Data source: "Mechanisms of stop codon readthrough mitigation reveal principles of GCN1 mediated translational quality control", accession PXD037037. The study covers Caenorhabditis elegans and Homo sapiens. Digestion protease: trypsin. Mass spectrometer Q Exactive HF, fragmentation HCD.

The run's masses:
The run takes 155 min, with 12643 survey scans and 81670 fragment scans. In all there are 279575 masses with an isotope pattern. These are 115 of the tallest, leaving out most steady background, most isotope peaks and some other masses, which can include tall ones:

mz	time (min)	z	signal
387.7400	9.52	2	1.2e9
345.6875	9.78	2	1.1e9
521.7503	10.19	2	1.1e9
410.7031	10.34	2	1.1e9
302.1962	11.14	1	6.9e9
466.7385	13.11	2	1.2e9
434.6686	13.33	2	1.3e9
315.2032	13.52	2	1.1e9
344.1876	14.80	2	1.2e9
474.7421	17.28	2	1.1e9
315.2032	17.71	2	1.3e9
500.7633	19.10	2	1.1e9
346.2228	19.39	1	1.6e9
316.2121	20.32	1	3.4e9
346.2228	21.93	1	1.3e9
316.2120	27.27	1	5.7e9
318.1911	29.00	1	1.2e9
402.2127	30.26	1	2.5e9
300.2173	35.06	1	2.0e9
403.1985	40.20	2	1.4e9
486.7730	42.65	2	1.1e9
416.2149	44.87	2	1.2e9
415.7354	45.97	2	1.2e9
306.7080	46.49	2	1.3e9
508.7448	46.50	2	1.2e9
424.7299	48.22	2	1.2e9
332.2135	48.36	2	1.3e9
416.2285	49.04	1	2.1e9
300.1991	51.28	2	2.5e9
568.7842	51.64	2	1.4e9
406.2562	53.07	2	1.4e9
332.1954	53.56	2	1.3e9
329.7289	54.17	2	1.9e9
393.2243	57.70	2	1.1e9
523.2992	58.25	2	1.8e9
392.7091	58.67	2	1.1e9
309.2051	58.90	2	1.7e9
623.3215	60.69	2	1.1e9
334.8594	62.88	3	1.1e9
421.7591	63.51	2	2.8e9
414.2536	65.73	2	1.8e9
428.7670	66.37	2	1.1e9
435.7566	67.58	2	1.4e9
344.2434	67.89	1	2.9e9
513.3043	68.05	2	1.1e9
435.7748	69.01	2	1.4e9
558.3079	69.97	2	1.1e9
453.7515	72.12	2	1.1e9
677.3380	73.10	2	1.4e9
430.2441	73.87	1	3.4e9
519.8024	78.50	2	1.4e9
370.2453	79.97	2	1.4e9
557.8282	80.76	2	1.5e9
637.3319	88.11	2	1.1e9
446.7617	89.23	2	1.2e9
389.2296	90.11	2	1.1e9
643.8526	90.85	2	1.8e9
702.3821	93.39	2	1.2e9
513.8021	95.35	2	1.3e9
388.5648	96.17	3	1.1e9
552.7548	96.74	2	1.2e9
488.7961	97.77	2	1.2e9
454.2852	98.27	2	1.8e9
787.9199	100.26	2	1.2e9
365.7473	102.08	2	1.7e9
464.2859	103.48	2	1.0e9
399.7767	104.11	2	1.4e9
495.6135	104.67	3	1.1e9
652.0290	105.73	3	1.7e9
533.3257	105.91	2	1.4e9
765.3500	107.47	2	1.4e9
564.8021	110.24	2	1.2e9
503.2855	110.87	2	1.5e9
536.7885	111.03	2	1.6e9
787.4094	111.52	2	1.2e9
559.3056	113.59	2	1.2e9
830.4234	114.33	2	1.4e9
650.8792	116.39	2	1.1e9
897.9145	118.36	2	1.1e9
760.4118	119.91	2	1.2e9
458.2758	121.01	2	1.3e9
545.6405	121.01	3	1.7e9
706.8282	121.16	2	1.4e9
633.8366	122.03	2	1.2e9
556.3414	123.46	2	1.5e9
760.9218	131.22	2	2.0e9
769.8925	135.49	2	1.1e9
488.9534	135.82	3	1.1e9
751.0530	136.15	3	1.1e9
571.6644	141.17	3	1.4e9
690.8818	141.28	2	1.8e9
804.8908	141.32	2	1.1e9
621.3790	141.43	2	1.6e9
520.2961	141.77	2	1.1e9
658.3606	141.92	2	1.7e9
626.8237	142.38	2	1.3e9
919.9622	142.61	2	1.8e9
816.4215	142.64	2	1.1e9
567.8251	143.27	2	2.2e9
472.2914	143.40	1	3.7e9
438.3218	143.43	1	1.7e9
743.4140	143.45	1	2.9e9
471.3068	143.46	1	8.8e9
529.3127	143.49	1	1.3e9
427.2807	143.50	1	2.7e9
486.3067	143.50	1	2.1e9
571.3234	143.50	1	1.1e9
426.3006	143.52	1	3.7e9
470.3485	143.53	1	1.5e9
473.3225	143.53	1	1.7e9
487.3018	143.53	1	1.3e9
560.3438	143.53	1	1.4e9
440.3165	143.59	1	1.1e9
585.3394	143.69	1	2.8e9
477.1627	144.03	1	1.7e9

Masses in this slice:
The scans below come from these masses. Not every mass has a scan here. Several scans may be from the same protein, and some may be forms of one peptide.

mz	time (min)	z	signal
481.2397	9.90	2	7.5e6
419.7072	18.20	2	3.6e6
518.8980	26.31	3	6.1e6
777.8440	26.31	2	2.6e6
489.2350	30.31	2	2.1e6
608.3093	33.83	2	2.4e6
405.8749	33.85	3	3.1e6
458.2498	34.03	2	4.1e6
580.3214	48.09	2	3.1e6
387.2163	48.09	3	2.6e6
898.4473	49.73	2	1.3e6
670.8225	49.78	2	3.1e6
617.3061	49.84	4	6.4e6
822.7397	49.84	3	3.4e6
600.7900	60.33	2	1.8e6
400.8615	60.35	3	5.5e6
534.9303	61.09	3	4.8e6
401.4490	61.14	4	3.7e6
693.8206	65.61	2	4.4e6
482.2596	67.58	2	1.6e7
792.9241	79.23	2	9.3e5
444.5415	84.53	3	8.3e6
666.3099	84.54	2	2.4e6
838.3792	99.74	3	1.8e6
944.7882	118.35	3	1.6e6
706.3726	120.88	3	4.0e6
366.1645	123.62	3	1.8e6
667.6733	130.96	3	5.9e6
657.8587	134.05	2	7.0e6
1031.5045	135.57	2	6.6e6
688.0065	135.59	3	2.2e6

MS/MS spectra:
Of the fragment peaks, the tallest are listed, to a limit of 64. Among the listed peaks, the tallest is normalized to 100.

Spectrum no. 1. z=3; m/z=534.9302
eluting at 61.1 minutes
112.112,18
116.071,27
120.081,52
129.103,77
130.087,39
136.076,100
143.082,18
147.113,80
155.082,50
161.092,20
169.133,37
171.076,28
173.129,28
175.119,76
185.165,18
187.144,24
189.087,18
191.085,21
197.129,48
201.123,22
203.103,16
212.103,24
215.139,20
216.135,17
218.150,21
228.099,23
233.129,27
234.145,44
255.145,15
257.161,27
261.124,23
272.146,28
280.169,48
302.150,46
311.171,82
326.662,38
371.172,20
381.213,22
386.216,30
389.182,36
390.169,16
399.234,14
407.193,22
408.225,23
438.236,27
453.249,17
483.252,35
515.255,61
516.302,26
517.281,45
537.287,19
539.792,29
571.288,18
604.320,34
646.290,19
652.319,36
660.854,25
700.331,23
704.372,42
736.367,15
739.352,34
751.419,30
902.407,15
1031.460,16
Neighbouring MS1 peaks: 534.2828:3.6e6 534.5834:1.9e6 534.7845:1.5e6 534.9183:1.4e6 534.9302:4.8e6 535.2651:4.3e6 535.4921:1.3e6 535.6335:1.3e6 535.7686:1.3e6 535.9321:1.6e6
Best candidate: MSLELHM(+15.99)ADERVR (very likely)
Fragment ions: 175.119 is y1, 515.255 is y8^2+, 280.169 is y4^2+, 704.372 is y12-CH4SO^2+, 483.252 is y8-CH4SO^2+, 257.161 is y2-NH3, 191.085 is a2, 736.367 is y12^2+

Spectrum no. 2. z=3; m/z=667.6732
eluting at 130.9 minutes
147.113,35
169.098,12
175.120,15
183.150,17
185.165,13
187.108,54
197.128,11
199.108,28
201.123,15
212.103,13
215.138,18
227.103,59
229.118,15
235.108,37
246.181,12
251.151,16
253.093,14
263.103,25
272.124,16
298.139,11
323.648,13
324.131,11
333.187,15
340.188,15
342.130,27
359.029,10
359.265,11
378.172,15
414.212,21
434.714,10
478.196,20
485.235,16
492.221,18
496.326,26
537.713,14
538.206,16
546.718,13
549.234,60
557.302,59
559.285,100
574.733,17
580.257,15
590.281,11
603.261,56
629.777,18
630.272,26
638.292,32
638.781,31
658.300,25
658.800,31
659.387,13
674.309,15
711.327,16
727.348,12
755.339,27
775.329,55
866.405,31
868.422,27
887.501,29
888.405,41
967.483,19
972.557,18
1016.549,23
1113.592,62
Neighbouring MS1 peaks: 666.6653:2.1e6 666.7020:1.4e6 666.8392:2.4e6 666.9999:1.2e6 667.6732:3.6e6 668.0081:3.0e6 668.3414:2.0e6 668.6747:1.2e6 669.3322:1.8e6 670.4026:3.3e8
Best candidate: not identified

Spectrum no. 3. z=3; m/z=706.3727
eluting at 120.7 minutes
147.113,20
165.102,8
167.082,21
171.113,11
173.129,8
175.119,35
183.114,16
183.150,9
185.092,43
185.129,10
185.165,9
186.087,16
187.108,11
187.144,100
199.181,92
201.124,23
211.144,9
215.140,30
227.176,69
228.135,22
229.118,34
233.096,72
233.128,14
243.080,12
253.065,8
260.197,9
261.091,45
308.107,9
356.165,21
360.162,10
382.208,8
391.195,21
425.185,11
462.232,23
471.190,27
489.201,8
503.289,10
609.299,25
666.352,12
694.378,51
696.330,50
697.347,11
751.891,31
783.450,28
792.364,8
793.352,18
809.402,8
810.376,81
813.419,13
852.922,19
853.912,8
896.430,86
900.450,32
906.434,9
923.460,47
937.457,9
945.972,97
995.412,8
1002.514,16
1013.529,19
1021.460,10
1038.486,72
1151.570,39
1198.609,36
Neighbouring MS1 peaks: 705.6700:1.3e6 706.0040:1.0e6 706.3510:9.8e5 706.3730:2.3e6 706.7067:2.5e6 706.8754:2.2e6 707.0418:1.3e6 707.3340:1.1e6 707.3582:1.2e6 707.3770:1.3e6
Best candidate: LLVSSDDYGRDLPGVQNLR (near certain)
Fragment ions: 945.972 is y17^2+, 199.181 is a2, 896.430 is y16^2+, 227.176 is b2, 694.378 is y12^2+, 175.119 is y1, 751.891 is y13^2+, 783.450 is y7, 852.922 is y15^2+, 1002.514 is y18^2+, 937.457 is y17-NH3^2+, 809.402 is y14^2+, 382.208 is internal PGVQ

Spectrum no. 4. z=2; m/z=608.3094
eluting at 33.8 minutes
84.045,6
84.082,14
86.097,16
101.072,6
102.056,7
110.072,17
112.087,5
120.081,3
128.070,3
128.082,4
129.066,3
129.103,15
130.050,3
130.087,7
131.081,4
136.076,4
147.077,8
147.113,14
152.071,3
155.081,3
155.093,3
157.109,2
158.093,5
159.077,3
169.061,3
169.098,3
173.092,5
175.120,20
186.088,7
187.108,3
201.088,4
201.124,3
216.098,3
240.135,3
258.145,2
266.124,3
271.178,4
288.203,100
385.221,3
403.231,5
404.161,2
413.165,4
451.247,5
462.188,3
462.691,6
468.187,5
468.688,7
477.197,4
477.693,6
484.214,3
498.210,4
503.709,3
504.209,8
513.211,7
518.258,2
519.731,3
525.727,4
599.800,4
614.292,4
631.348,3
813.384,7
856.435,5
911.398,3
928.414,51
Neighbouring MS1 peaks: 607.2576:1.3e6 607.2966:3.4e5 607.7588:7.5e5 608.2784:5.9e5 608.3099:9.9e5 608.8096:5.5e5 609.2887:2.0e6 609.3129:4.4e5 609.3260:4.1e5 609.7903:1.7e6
Best candidate: ANENRLDDIR (near certain)
Fragment ions: 288.203 is y2, 928.414 is b8, 175.120 is y1, 86.097 is immonium L/I, 102.056 is immonium E, 813.384 is b7, 186.088 is b2, 84.045 is immonium E-H2O, 403.231 is y3, 451.247 is y7^2+, 158.093 is a2, 112.087 is immonium R-NH3, 599.800 is prec-NH3^2+, 271.178 is y2-NH3, 385.221 is y3-H2O, 169.061 is b2-NH3, 631.348 is y5, 157.109 is y1-H2O, 518.258 is y4

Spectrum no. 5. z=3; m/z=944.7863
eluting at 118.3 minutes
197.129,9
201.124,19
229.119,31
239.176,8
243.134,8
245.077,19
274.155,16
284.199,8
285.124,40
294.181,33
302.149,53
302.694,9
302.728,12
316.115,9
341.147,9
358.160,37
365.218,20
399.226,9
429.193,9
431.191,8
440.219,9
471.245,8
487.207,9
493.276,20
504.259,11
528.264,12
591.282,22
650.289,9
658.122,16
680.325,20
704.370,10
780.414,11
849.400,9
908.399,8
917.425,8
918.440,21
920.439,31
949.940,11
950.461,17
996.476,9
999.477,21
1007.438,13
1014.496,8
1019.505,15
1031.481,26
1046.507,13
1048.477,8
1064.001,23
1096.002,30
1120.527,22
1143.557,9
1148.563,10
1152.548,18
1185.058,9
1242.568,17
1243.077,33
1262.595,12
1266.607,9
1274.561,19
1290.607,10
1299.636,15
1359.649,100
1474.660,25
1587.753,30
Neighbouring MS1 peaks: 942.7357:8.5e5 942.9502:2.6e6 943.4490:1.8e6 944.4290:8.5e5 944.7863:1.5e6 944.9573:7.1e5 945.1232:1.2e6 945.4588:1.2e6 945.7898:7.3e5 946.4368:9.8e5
Best candidate: AVIDELEYNSRPVSEDSM(+15.99)TSVQAFK isolated at M+1 (very likely); alternatively AVIDELEYNSRP(+15.99)VSEDSMTSVQAFK isolated at M+1 (long shot)
Same sequence; the site is what is uncertain.
Fragment ions (best match): 358.160 is internal IDE, 294.181 is y2, 1096.002 is y19^2+, 1031.481 is y18^2+, 1064.001 is y19-CH4SO^2+, 1120.527 is b20^2+, 999.477 is y18-CH4SO^2+, 365.218 is y3, 493.276 is y4, 1274.561 is y22^2+, 1152.548 is y20^2+, 528.264 is b5, 949.940 is y17^2+, 780.414 is y7, 1290.607 is b11, 996.476 is y9-H2O, 849.400 is y15^2+, 487.207 is internal DELE, 399.226 is b4, 1143.557 is y20-H2O^2+, 1014.496 is y9, 284.199 is b3, 471.245 is internal IDEL

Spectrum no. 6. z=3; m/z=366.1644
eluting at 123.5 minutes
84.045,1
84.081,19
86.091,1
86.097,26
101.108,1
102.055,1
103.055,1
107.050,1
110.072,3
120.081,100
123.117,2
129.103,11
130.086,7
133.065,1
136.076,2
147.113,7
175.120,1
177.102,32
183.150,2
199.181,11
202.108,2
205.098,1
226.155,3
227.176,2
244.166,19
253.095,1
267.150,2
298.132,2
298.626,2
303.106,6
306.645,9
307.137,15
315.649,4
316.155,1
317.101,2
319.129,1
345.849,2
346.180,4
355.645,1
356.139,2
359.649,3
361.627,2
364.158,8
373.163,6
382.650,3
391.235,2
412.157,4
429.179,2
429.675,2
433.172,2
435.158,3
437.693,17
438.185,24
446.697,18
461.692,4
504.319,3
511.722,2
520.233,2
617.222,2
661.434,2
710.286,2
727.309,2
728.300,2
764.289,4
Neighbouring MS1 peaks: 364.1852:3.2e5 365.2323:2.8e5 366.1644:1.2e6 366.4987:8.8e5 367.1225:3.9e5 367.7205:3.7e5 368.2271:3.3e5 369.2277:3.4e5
Best candidate: GFFDQAFVK + a calcium ion in place of two protons (+37.947 Da) (site open) (very likely)
Fragment ions: 120.081 is immonium F, 177.102 is a2, 438.185 is y7-NH3^2+, 84.081 is immonium K-NH3, 446.697 is y7^2+, 437.693 is y7-H2O^2+, 129.103 is y1-H2O, 364.158 is y6-H2O^2+, 147.113 is y1, 130.086 is y1-NH3, 373.163 is y6^2+, 727.309 is y6-H2O, 511.722 is y8-NH3^2+, 520.233 is y8^2+, 728.300 is y6-NH3, 101.108 is immonium K, 84.045 is immonium Q-NH3, 205.098 is b2

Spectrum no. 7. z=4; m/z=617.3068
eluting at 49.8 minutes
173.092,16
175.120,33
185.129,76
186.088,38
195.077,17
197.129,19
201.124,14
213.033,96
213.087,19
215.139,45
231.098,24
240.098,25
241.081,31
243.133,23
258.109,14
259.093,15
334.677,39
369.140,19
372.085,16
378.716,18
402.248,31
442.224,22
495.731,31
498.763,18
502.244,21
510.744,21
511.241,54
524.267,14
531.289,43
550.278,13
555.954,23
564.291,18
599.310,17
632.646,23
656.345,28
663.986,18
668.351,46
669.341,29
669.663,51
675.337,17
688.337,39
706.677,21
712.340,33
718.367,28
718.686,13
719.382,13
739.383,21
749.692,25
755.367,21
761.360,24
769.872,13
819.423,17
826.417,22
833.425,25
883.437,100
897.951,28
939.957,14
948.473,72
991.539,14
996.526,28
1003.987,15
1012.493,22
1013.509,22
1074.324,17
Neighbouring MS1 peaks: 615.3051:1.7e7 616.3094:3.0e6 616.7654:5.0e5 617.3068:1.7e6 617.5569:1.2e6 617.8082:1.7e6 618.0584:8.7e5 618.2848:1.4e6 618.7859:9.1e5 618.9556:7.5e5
Best candidate: ALEEQTEQREQQLGSAHEVQR (near certain)
Fragment ions: 883.437 is y8, 185.129 is b2, 948.473 is y16^2+, 668.351 is y5, 215.139 is internal LE-CO, 531.289 is y4, 334.677 is y5^2+, 175.120 is y1, 241.081 is internal EE-H2O, 402.248 is y3, 996.526 is y9, 897.951 is y15^2+, 833.425 is y14^2+, 240.098 is internal EQ-H2O, 761.360 is y19^3+, 231.098 is internal TE, 632.646 is y16^3+, 243.133 is internal LE, 555.954 is y14^3+, 442.224 is y8^2+, 826.417 is y7, 1012.493 is y17^2+, 739.383 is y6, 213.087 is internal TE-H2O, 498.763 is y9^2+, 675.337 is y17^3+, 259.093 is internal EE, 1003.987 is y17-NH3^2+, 258.109 is internal EQ, 939.957 is y16-NH3^2+

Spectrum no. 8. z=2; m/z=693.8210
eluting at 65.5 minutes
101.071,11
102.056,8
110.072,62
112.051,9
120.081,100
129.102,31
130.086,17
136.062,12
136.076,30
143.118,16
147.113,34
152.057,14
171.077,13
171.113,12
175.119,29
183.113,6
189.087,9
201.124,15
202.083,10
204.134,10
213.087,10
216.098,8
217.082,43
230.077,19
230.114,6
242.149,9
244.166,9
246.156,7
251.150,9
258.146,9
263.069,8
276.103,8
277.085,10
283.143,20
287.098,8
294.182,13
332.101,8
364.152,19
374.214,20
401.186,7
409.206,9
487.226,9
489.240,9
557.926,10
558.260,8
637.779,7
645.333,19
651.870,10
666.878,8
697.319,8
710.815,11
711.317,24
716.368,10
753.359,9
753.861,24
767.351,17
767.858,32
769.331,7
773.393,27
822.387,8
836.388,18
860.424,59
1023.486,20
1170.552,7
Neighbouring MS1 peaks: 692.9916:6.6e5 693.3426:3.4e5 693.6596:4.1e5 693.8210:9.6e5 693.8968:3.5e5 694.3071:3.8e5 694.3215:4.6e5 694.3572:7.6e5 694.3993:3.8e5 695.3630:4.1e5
Best candidate: TDFYSGAGVDQAR (near certain)
Fragment ions: 120.081 is immonium F, 860.424 is y9, 217.082 is b2, 136.076 is immonium Y, 175.119 is y1, 773.393 is y8, 1023.486 is y10, 374.214 is y3, 364.152 is b3, 645.333 is y6, 101.071 is immonium Q, 716.368 is y7, 189.087 is a2, 489.240 is y4, 216.098 is internal SGA, 246.156 is y2, 1170.552 is y11

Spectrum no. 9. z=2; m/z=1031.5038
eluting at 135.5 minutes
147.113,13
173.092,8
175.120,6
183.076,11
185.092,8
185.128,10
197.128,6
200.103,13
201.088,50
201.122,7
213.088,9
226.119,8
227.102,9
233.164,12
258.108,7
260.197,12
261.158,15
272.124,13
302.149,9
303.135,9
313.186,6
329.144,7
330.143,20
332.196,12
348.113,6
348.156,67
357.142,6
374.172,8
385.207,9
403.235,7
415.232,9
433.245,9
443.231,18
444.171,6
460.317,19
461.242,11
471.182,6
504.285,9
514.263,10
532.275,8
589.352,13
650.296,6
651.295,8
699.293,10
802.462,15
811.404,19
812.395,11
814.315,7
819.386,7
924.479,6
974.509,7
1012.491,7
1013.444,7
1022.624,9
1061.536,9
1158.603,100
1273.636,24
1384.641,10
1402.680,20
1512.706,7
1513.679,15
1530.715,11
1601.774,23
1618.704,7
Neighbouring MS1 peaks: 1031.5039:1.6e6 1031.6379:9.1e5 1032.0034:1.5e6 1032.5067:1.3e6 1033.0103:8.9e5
Best candidate: EAFLAQEDPSGDNVESLIK (near certain)
Fragment ions: 1158.603 is y11, 348.156 is b3, 201.088 is b2, 1273.636 is y12, 1601.774 is y15, 1402.680 is y13, 330.143 is b3-H2O, 460.317 is y4, 443.231 is b4-H2O, 802.462 is y7, 261.158 is internal FL, 1513.679 is y14-NH3, 147.113 is y1, 200.103 is internal AQ, 589.352 is y5, 233.164 is internal FL-CO, 332.196 is internal AFL, 260.197 is y2, 183.076 is b2-H2O, 461.242 is b4, 1530.715 is y14, 185.128 is internal LA, 514.263 is b5-H2O, 1384.641 is y13-H2O, 433.245 is a4, 504.285 is a5, 213.088 is internal DP, 1061.536 is y10, 173.092 is a2, 185.092 is internal PS, 532.275 is b5, 201.122 is internal SL, 974.509 is y9, 403.235 is internal AFLA, 1512.706 is y14-H2O, 258.108 is internal QE, 329.144 is internal AQE, 357.142 is internal DPSG, 471.182 is internal PSGDN, 444.171 is internal AQED, 313.186 is internal LAQ

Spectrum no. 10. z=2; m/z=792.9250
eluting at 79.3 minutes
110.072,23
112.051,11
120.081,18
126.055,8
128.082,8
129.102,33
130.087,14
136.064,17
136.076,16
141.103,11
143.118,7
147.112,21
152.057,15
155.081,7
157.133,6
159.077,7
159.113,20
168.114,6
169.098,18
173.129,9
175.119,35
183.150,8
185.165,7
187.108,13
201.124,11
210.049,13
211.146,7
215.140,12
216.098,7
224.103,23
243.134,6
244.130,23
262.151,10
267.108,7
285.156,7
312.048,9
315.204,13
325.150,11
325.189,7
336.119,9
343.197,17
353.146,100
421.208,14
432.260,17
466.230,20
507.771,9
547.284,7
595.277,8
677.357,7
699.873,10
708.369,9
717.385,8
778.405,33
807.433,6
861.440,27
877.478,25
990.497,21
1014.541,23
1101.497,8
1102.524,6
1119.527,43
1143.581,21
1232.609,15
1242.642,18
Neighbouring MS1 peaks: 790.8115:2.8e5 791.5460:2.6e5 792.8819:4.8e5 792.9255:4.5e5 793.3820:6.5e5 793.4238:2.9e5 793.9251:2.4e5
Best candidate: SVGVVEHVTSLTNSR (near certain)
Fragment ions: 175.119 is y1, 778.405 is y7, 877.478 is y8, 110.072 is immonium H, 244.130 is b3, 1014.541 is y9, 1143.581 is y10, 159.113 is a2, 169.098 is b2-H2O, 1242.642 is y11, 343.197 is b4, 187.108 is b2, 315.204 is a4, 262.151 is y2, 699.873 is y13^2+, 507.771 is y9^2+, 708.369 is b7, 325.189 is b4-H2O, 677.357 is y6, 807.433 is b8

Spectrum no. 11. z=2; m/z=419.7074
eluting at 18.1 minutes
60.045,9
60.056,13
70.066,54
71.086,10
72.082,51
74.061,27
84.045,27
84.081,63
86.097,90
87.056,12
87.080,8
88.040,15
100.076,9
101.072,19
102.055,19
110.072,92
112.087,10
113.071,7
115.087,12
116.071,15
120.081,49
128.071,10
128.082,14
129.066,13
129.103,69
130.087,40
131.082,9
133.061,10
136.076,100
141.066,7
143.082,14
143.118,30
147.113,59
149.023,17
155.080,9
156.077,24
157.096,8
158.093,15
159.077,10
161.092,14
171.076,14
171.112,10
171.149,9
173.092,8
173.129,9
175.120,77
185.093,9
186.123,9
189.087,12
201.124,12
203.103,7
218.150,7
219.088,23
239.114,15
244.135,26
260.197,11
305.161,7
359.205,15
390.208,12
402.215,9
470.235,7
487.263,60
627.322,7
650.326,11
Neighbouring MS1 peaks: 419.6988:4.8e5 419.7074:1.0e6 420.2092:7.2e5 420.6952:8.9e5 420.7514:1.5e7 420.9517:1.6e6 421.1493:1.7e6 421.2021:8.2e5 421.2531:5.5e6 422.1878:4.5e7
Best candidate: STYPSAGR (very likely)
Fragment ions: 136.076 is immonium Y, 175.120 is y1, 487.263 is y5, 70.066 is immonium P, 74.061 is immonium T, 244.135 is y5^2+, 158.093 is y1-NH3, 161.092 is a2, 171.076 is b2-H2O, 390.208 is y4, 189.087 is b2, 650.326 is y6, 112.087 is immonium R-NH3, 60.045 is a1, 470.235 is y5-NH3

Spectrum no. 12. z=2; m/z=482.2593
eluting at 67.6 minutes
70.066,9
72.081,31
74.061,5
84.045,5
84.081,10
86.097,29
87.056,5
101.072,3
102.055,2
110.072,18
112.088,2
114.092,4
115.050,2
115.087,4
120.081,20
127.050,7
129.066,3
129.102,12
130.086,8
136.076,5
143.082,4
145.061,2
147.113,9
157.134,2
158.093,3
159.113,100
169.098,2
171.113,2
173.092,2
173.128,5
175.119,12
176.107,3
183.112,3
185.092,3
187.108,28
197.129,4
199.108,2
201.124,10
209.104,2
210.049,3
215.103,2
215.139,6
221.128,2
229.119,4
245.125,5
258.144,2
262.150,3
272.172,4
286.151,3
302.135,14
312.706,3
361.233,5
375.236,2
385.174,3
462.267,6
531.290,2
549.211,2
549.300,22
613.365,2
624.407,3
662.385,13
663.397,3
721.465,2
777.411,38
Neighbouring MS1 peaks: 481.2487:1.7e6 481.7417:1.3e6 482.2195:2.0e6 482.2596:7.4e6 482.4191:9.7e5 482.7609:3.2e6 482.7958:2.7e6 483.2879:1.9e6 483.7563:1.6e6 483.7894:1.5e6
Best candidate: SVDLSSISR (near certain)
Fragment ions: 159.113 is a2, 777.411 is y7, 72.081 is immonium V, 86.097 is immonium L/I, 187.108 is b2, 549.300 is y5, 302.135 is b3, 662.385 is y6, 175.119 is y1, 201.124 is internal LS, 462.267 is y4, 173.128 is internal LS-CO, 245.125 is y2-NH3, 229.119 is internal DL, 262.150 is y2, 158.093 is y1-NH3, 183.112 is internal LS-H2O, 169.098 is b2-H2O, 215.103 is internal VD, 112.088 is immonium R-NH3, 375.236 is y3, 531.290 is y5-H2O

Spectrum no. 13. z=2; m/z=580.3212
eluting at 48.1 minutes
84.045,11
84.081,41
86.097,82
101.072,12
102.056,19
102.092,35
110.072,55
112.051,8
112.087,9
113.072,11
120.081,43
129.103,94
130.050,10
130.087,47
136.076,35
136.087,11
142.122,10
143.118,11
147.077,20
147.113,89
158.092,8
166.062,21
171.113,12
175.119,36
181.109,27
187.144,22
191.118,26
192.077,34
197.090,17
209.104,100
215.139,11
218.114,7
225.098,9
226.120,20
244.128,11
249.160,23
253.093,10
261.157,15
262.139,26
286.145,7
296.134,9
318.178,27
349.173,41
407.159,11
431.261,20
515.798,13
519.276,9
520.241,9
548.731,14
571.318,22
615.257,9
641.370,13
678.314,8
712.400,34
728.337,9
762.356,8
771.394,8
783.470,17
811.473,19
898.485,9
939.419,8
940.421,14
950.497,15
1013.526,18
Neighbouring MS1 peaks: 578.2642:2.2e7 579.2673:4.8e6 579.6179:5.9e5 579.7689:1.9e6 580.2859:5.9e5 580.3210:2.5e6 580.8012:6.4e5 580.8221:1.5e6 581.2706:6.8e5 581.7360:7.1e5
Best candidate: ERELLAVSDK (near certain)
Fragment ions: 129.103 is y1-H2O, 147.113 is y1, 86.097 is immonium L/I, 130.087 is y1-NH3, 84.081 is immonium K-NH3, 349.173 is y3, 712.400 is b6, 262.139 is y2, 571.318 is prec-H2O^2+, 811.473 is b7, 102.056 is a1, 1013.526 is b9, 783.470 is a7, 515.798 is y9^2+, 641.370 is b5, 244.128 is y2-H2O, 84.045 is immonium E-H2O, 112.087 is immonium R-NH3, 519.276 is y5

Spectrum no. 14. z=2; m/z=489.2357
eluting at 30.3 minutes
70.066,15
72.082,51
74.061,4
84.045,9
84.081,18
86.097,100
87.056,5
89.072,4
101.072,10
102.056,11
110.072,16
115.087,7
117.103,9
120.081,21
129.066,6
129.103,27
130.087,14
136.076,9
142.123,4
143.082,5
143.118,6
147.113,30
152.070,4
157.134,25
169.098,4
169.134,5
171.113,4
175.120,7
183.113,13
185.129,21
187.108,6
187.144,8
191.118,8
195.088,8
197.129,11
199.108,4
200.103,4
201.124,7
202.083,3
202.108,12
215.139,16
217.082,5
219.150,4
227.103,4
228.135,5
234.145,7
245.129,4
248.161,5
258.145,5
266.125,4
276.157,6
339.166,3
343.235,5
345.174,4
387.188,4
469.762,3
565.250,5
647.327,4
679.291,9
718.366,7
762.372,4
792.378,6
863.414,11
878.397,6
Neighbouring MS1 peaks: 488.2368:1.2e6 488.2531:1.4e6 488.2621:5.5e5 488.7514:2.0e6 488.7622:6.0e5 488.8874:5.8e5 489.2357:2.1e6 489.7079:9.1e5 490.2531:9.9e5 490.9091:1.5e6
Best candidate: VC(+57.02)ALEEEK (near certain)
Fragment ions: 86.097 is immonium L/I, 72.082 is immonium V, 147.113 is y1, 129.103 is y1-H2O, 84.081 is immonium K-NH3, 130.087 is y1-NH3, 102.056 is immonium E, 84.045 is immonium E-H2O, 718.366 is y6, 276.157 is y2, 878.397 is y7, 258.145 is y2-H2O, 647.327 is y5, 387.188 is y3-H2O
Looks chimeric with: IALNSDESK (2+, m/z 488.75): 185.129 is b2, 234.145 is y2, 565.250 is y5, 679.291 is y6, 792.378 is y7, 863.414 is y8

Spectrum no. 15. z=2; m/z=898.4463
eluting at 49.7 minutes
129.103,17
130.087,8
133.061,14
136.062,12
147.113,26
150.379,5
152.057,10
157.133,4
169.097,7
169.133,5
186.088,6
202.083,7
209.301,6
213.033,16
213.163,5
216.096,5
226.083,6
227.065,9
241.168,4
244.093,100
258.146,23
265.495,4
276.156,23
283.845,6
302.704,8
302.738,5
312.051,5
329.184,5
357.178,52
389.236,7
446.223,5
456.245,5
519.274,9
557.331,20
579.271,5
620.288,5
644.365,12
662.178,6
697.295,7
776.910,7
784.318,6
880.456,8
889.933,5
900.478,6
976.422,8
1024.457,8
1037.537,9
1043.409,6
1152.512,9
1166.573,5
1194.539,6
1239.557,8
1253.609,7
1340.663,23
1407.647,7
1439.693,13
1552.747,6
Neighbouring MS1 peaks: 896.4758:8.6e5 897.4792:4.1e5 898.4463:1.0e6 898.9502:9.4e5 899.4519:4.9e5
Best candidate: DQLVSSEHQQSPAIEK (near certain)
Fragment ions: 244.093 is b2, 357.178 is b3, 147.113 is y1, 1340.663 is y12, 258.146 is y2-H2O, 276.156 is y2, 557.331 is y5, 129.103 is y1-H2O, 1439.693 is y13, 644.365 is y6, 1152.512 is b10, 227.065 is b2-NH3, 1037.537 is y9, 519.274 is y9^2+, 1024.457 is b9, 1239.557 is b11, 130.087 is y1-NH3, 1407.647 is b13, 169.097 is internal PA, 389.236 is y3, 776.910 is y14^2+, 1253.609 is y11, 900.478 is y8, 226.083 is b2-H2O, 1166.573 is y10, 889.933 is prec-NH3^2+, 620.288 is b11^2+, 329.184 is a3, 216.096 is a2, 456.245 is b4

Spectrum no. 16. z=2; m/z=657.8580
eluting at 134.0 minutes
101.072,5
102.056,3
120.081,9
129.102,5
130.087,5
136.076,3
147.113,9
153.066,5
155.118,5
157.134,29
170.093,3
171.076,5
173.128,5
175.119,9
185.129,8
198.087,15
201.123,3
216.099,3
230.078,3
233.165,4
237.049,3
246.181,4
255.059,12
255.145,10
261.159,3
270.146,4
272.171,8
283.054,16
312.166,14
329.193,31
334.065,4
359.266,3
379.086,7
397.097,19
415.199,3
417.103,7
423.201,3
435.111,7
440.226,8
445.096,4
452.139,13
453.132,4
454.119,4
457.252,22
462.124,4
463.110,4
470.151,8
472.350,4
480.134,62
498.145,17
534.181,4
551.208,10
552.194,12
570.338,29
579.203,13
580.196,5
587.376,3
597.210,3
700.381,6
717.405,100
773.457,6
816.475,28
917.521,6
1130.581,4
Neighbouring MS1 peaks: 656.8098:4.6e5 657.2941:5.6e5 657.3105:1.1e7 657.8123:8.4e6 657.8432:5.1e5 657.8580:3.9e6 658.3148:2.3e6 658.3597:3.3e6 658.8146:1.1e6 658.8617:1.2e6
Best candidate: ALNDQWDLLVK (very likely)
Fragment ions: 157.134 is a2, 147.113 is y1, 185.129 is b2, 773.457 is y6, 129.102 is y1-H2O, 101.072 is immonium Q, 130.087 is y1-NH3, 1130.581 is y9, 472.350 is y4, 246.181 is y2, 587.376 is y5, 359.266 is y3

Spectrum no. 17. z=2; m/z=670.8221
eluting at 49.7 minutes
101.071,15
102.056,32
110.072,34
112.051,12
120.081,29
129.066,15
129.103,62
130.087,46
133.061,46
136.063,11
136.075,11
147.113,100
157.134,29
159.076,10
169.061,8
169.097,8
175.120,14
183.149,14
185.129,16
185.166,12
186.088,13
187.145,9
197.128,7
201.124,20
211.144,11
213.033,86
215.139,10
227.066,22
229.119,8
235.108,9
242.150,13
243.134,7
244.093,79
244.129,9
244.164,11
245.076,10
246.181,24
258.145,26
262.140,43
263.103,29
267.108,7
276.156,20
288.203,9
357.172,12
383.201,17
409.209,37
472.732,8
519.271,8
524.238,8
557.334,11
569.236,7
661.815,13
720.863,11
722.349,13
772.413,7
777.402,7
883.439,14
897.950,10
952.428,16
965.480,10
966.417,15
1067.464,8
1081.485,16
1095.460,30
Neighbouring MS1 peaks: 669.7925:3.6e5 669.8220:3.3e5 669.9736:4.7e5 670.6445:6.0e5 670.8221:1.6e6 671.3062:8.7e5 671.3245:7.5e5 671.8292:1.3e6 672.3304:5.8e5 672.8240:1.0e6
Relative to scan 15, the neutral mass is about 455.25 Da lighter. Recurring here: that scan's y1, y2, y5 and y9^2+.
Best candidate: SSEHQQSPAIEK (very likely)
Fragment ions: 147.113 is y1, 129.103 is y1-H2O, 130.087 is y1-NH3, 110.072 is immonium H, 102.056 is immonium E, 258.145 is y2-H2O, 276.156 is y2, 952.428 is b9, 101.071 is immonium Q, 883.439 is y8-NH3, 661.815 is prec-H2O^2+, 557.334 is y5, 524.238 is b10-H2O^2+, 519.271 is y9^2+, 569.236 is b5, 772.413 is y7

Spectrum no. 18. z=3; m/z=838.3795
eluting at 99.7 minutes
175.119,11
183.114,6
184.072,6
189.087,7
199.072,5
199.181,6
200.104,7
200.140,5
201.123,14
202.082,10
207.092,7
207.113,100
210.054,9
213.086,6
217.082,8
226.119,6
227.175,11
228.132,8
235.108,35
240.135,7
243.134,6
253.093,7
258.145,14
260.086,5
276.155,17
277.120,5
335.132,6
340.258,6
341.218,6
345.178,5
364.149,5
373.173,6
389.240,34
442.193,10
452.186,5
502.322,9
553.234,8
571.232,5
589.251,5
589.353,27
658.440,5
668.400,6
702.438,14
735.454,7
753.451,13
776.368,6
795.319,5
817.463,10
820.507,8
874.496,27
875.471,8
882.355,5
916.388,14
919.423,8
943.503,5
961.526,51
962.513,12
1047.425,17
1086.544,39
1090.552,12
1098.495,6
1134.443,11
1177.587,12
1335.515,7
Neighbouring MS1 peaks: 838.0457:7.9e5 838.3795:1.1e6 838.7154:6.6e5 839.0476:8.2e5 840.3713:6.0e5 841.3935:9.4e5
Best candidate: SFETAQHDMSSNSESGDISILEK isolated at M+1 (near certain)
Fragment ions: 207.113 is a2, 961.526 is y9, 235.108 is b2, 389.240 is y3, 874.496 is y8, 589.353 is y5, 276.155 is y2, 1047.425 is b9, 258.145 is y2-H2O, 201.123 is internal IS, 702.438 is y6, 916.388 is b8, 1090.552 is y10, 1177.587 is y11, 227.175 is internal IL, 1134.443 is b10, 817.463 is y7, 202.082 is internal SN, 502.322 is y4, 217.082 is internal SE, 189.087 is internal SE-CO, 253.093 is internal HD, 200.104 is internal AQ, 1335.515 is b12, 243.134 is internal LE, 373.173 is internal SGDI, 199.181 is internal IL-CO, 183.114 is internal IS-H2O, 184.072 is internal SN-H2O, 260.086 is internal SGD, 364.149 is b3, 452.186 is internal AQHD, 199.072 is internal SE-H2O, 943.503 is y9-H2O

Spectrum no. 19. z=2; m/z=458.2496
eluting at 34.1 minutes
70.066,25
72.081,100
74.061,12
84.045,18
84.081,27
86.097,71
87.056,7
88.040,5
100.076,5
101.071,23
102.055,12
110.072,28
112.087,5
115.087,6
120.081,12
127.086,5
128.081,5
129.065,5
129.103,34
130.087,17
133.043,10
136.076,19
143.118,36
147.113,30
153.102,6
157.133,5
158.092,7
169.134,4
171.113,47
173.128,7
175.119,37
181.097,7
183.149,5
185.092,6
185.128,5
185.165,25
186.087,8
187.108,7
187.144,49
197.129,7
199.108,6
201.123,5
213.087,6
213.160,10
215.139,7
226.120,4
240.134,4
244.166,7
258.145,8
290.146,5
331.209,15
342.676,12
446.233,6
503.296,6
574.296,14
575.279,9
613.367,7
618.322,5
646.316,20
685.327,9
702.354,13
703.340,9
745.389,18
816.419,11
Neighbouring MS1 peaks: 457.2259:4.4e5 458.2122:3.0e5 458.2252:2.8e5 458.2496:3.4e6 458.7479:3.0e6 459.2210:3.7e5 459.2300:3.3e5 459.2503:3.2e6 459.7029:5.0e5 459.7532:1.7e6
Best candidate: VAVAEDGVR (near certain)
Fragment ions: 72.081 is immonium V, 171.113 is b2, 175.119 is y1, 143.118 is a2, 646.316 is y6, 745.389 is y7, 84.045 is immonium E-H2O, 331.209 is y3, 102.055 is immonium E, 816.419 is y8, 575.279 is y5, 158.092 is y1-NH3, 153.102 is b2-H2O, 446.233 is y4, 112.087 is immonium R-NH3, 88.040 is immonium D

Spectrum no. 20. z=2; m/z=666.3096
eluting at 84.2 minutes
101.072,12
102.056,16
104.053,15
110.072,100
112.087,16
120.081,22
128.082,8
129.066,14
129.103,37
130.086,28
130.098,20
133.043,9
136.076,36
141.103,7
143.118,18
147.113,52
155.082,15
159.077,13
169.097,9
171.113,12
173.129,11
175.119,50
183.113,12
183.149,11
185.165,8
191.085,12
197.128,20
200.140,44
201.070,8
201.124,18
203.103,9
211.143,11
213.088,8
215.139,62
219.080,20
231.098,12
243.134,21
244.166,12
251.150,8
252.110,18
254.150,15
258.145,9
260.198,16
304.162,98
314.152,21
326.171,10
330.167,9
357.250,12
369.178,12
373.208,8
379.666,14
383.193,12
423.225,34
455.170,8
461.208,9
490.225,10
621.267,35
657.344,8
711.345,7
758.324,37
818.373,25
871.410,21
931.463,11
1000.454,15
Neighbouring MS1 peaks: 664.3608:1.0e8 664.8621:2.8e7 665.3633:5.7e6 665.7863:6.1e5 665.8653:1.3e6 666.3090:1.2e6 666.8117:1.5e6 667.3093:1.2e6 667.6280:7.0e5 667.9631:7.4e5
Best candidate: MSLELHMADER (near certain)
Fragment ions: 110.072 is immonium H, 304.162 is y2, 175.119 is y1, 758.324 is y6, 621.267 is y5, 871.410 is y7, 314.152 is b3-H2O, 219.080 is b2, 102.056 is immonium E, 112.087 is immonium R-NH3, 104.053 is immonium M, 1000.454 is y8, 379.666 is y6^2+, 191.085 is a2, 490.225 is y4, 461.208 is b4, 330.167 is internal SLE, 455.170 is internal HMAD, 201.070 is b2-H2O, 711.345 is b6

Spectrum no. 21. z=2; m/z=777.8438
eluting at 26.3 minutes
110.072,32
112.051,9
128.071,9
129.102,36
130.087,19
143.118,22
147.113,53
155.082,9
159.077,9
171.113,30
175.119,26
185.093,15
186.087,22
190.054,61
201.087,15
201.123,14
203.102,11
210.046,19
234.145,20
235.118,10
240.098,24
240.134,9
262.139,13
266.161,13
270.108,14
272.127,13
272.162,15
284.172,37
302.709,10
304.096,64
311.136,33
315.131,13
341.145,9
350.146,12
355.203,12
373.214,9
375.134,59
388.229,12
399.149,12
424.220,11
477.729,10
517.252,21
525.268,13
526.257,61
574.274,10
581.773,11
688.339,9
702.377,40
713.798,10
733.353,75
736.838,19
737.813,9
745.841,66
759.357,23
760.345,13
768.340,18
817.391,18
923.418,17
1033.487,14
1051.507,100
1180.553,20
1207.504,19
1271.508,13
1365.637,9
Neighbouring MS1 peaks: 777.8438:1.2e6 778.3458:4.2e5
Best candidate: (+42.01)-M(+15.99)NAEPHDFRDHK (near certain)
Fragment ions: 1051.507 is y8, 745.841 is prec-CH4SO^2+, 304.096 is b2, 526.257 is y8^2+, 190.054 is b1, 375.134 is b3, 147.113 is y1, 702.377 is y5, 284.172 is y2, 129.102 is y1-H2O, 311.136 is b3-CH4SO, 110.072 is immonium H, 240.098 is b2-CH4SO, 186.087 is internal NA, 517.252 is y8-H2O^2+, 1180.553 is y9, 130.087 is y1-NH3, 768.340 is internal PHDFRD, 817.391 is y6, 201.087 is internal AE, 1033.487 is y8-H2O, 1271.508 is b10, 315.131 is internal NAE, 266.161 is y2-H2O, 350.146 is internal PHD, 581.773 is y9-H2O^2+, 235.118 is internal PH, 477.729 is y7^2+, 1365.637 is y11

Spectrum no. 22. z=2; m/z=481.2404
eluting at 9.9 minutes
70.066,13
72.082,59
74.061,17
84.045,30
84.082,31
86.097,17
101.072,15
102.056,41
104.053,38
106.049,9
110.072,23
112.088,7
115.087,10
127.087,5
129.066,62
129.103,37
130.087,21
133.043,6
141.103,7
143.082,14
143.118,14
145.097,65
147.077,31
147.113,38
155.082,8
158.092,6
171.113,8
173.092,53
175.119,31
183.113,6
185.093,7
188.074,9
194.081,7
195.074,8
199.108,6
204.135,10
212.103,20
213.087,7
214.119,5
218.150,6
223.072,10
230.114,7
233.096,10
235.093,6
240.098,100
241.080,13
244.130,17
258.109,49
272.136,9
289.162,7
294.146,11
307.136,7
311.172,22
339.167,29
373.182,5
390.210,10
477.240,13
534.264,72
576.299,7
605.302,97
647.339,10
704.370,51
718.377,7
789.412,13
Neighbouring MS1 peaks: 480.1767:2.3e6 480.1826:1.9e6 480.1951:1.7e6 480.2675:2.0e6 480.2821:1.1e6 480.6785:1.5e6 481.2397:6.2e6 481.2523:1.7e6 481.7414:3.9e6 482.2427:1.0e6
Best candidate: EQVAGSTNR (near certain)
Fragment ions: 240.098 is b2-H2O, 605.302 is y6, 534.264 is y5, 129.066 is internal AG, 72.082 is immonium V, 704.370 is y7, 258.109 is b2, 102.056 is a1, 175.119 is y1, 84.045 is immonium E-H2O, 339.167 is b3-H2O, 74.061 is immonium T, 101.072 is immonium Q, 143.118 is internal VA-CO, 477.240 is y4, 241.080 is b2-NH3, 294.146 is y6-H2O^2+, 390.210 is y3, 272.136 is y2-NH3, 171.113 is internal VA, 112.088 is immonium R-NH3, 289.162 is y2, 230.114 is a2, 158.092 is y1-NH3, 373.182 is y3-NH3
Looks chimeric with: TAAAATEQAK (2+, m/z 481.25): 147.113 is y1, 173.092 is b2, 218.150 is y2, 244.130 is b3, 576.299 is y5, 647.339 is y6, 718.377 is y7, 789.412 is y8

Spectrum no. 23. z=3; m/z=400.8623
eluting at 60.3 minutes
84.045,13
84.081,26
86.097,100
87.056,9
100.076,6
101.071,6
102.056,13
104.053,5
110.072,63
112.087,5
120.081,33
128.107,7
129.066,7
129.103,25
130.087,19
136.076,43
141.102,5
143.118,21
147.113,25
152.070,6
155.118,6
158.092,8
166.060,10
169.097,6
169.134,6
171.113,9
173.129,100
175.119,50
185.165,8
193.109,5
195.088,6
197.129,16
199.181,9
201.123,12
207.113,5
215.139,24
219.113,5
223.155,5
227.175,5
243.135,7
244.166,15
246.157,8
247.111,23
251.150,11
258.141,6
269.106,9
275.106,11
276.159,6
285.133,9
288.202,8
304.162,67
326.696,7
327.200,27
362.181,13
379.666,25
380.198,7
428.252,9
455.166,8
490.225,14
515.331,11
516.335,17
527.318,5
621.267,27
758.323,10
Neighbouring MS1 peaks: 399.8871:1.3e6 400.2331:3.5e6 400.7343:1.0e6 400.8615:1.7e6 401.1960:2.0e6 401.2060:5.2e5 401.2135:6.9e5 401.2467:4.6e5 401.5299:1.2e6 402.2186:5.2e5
Relative to scan 20, the neutral mass is about 131.04 Da lighter. Shared peaks include scan 20's y1, y2, y4, y5, y6 and y6^2+.
Best candidate: SLELHMADER (near certain)
Fragment ions: 173.129 is a2, 86.097 is immonium L/I, 304.162 is y2, 110.072 is immonium H, 175.119 is y1, 621.267 is y5, 379.666 is y6^2+, 215.139 is internal LE-CO, 490.225 is y4, 102.056 is immonium E, 84.045 is immonium E-H2O, 201.123 is b2, 251.150 is internal LH, 758.323 is y6, 269.106 is internal HM, 158.092 is y1-NH3, 243.135 is internal LE, 223.155 is internal LH-CO, 112.087 is immonium R-NH3, 104.053 is immonium M

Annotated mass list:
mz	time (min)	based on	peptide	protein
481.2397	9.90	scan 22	EQVAGSTNR	spc-1
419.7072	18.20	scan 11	STYPSAGR	aagr-2
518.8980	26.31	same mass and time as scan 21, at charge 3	(+42.01)-M(+15.99)NAEPHDFRDHK	HIG1 domain-containing protein (O01257)
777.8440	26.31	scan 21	(+42.01)-M(+15.99)NAEPHDFRDHK	HIG1 domain-containing protein (O01257)
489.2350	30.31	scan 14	VC(+57.02)ALEEEK	tni-3
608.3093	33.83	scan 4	ANENRLDDIR	spc-1
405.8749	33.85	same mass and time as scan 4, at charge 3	ANENRLDDIR	spc-1
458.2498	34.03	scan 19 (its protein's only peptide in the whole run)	VAVAEDGVR	C14C10.1 (rests on one peptide)
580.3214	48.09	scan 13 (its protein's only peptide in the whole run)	ERELLAVSDK	rsr-2 (rests on one peptide)
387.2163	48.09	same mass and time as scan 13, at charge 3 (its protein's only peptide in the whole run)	ERELLAVSDK	rsr-2 (rests on one peptide)
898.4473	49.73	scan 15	DQLVSSEHQQSPAIEK	spc-1
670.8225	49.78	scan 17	SSEHQQSPAIEK	spc-1
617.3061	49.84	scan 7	ALEEQTEQREQQLGSAHEVQR	spc-1
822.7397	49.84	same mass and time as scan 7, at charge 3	ALEEQTEQREQQLGSAHEVQR	spc-1
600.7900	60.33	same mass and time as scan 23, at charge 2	SLELHMADER	ndub-6
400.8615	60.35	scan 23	SLELHMADER	ndub-6
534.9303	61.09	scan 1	MSLELHM(+15.99)ADERVR	ndub-6
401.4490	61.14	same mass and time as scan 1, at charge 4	MSLELHM(+15.99)ADERVR	ndub-6
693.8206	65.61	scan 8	TDFYSGAGVDQAR	nud-1
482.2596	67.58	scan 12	SVDLSSISR	Uncharacterized protein (C9IY21)
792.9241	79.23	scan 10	SVGVVEHVTSLTNSR	pod-2
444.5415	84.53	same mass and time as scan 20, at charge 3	MSLELHMADER	ndub-6
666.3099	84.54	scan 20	MSLELHMADER	ndub-6
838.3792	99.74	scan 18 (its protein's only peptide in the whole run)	SFETAQHDMSSNSESGDISILEK isolated at M+1	zyg-12 (rests on one peptide)
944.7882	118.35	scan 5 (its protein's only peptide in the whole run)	AVIDELEYNSRPVSEDSM(+15.99)TSVQAFK isolated at M+1 (site uncertain)	zyg-12 (rests on one peptide)
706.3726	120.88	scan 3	LLVSSDDYGRDLPGVQNLR	spc-1
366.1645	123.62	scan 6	GFFDQAFVK with a calcium ion in place of two protons (+37.947 Da) (unlocalised)	Cytochrome b-c1 complex subunit 8 (O45525)
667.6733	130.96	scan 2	unlabelled	-
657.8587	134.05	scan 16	ALNDQWDLLVK	spc-1
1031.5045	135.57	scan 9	EAFLAQEDPSGDNVESLIK	spc-1
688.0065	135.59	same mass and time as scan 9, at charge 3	EAFLAQEDPSGDNVESLIK	spc-1

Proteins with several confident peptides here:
- Scans 1, 20 and 23: 3 peptides of NADH dehydrogenase [ubiquinone] 1 beta subcomplex subunit 6 (ndub-6, Q23597). These scans cover residues 41-53 of its 210 residues.
- Scans 3, 4, 7, 9, 15, 16, 17 and 22: 8 peptides of Spectrin alpha chain (spc-1, Q21408). These scans cover residues 640-649, 821-829, 1181-1201, 1429-1447, 1597-1607, 1747-1765 and 2006-2021 of its 2432 residues.
- Scans 5 and 18: 2 peptides of Zygote defective protein 12 (zyg-12, Q23529). These scans cover residues 273-295 and 632-656 of its 777 residues.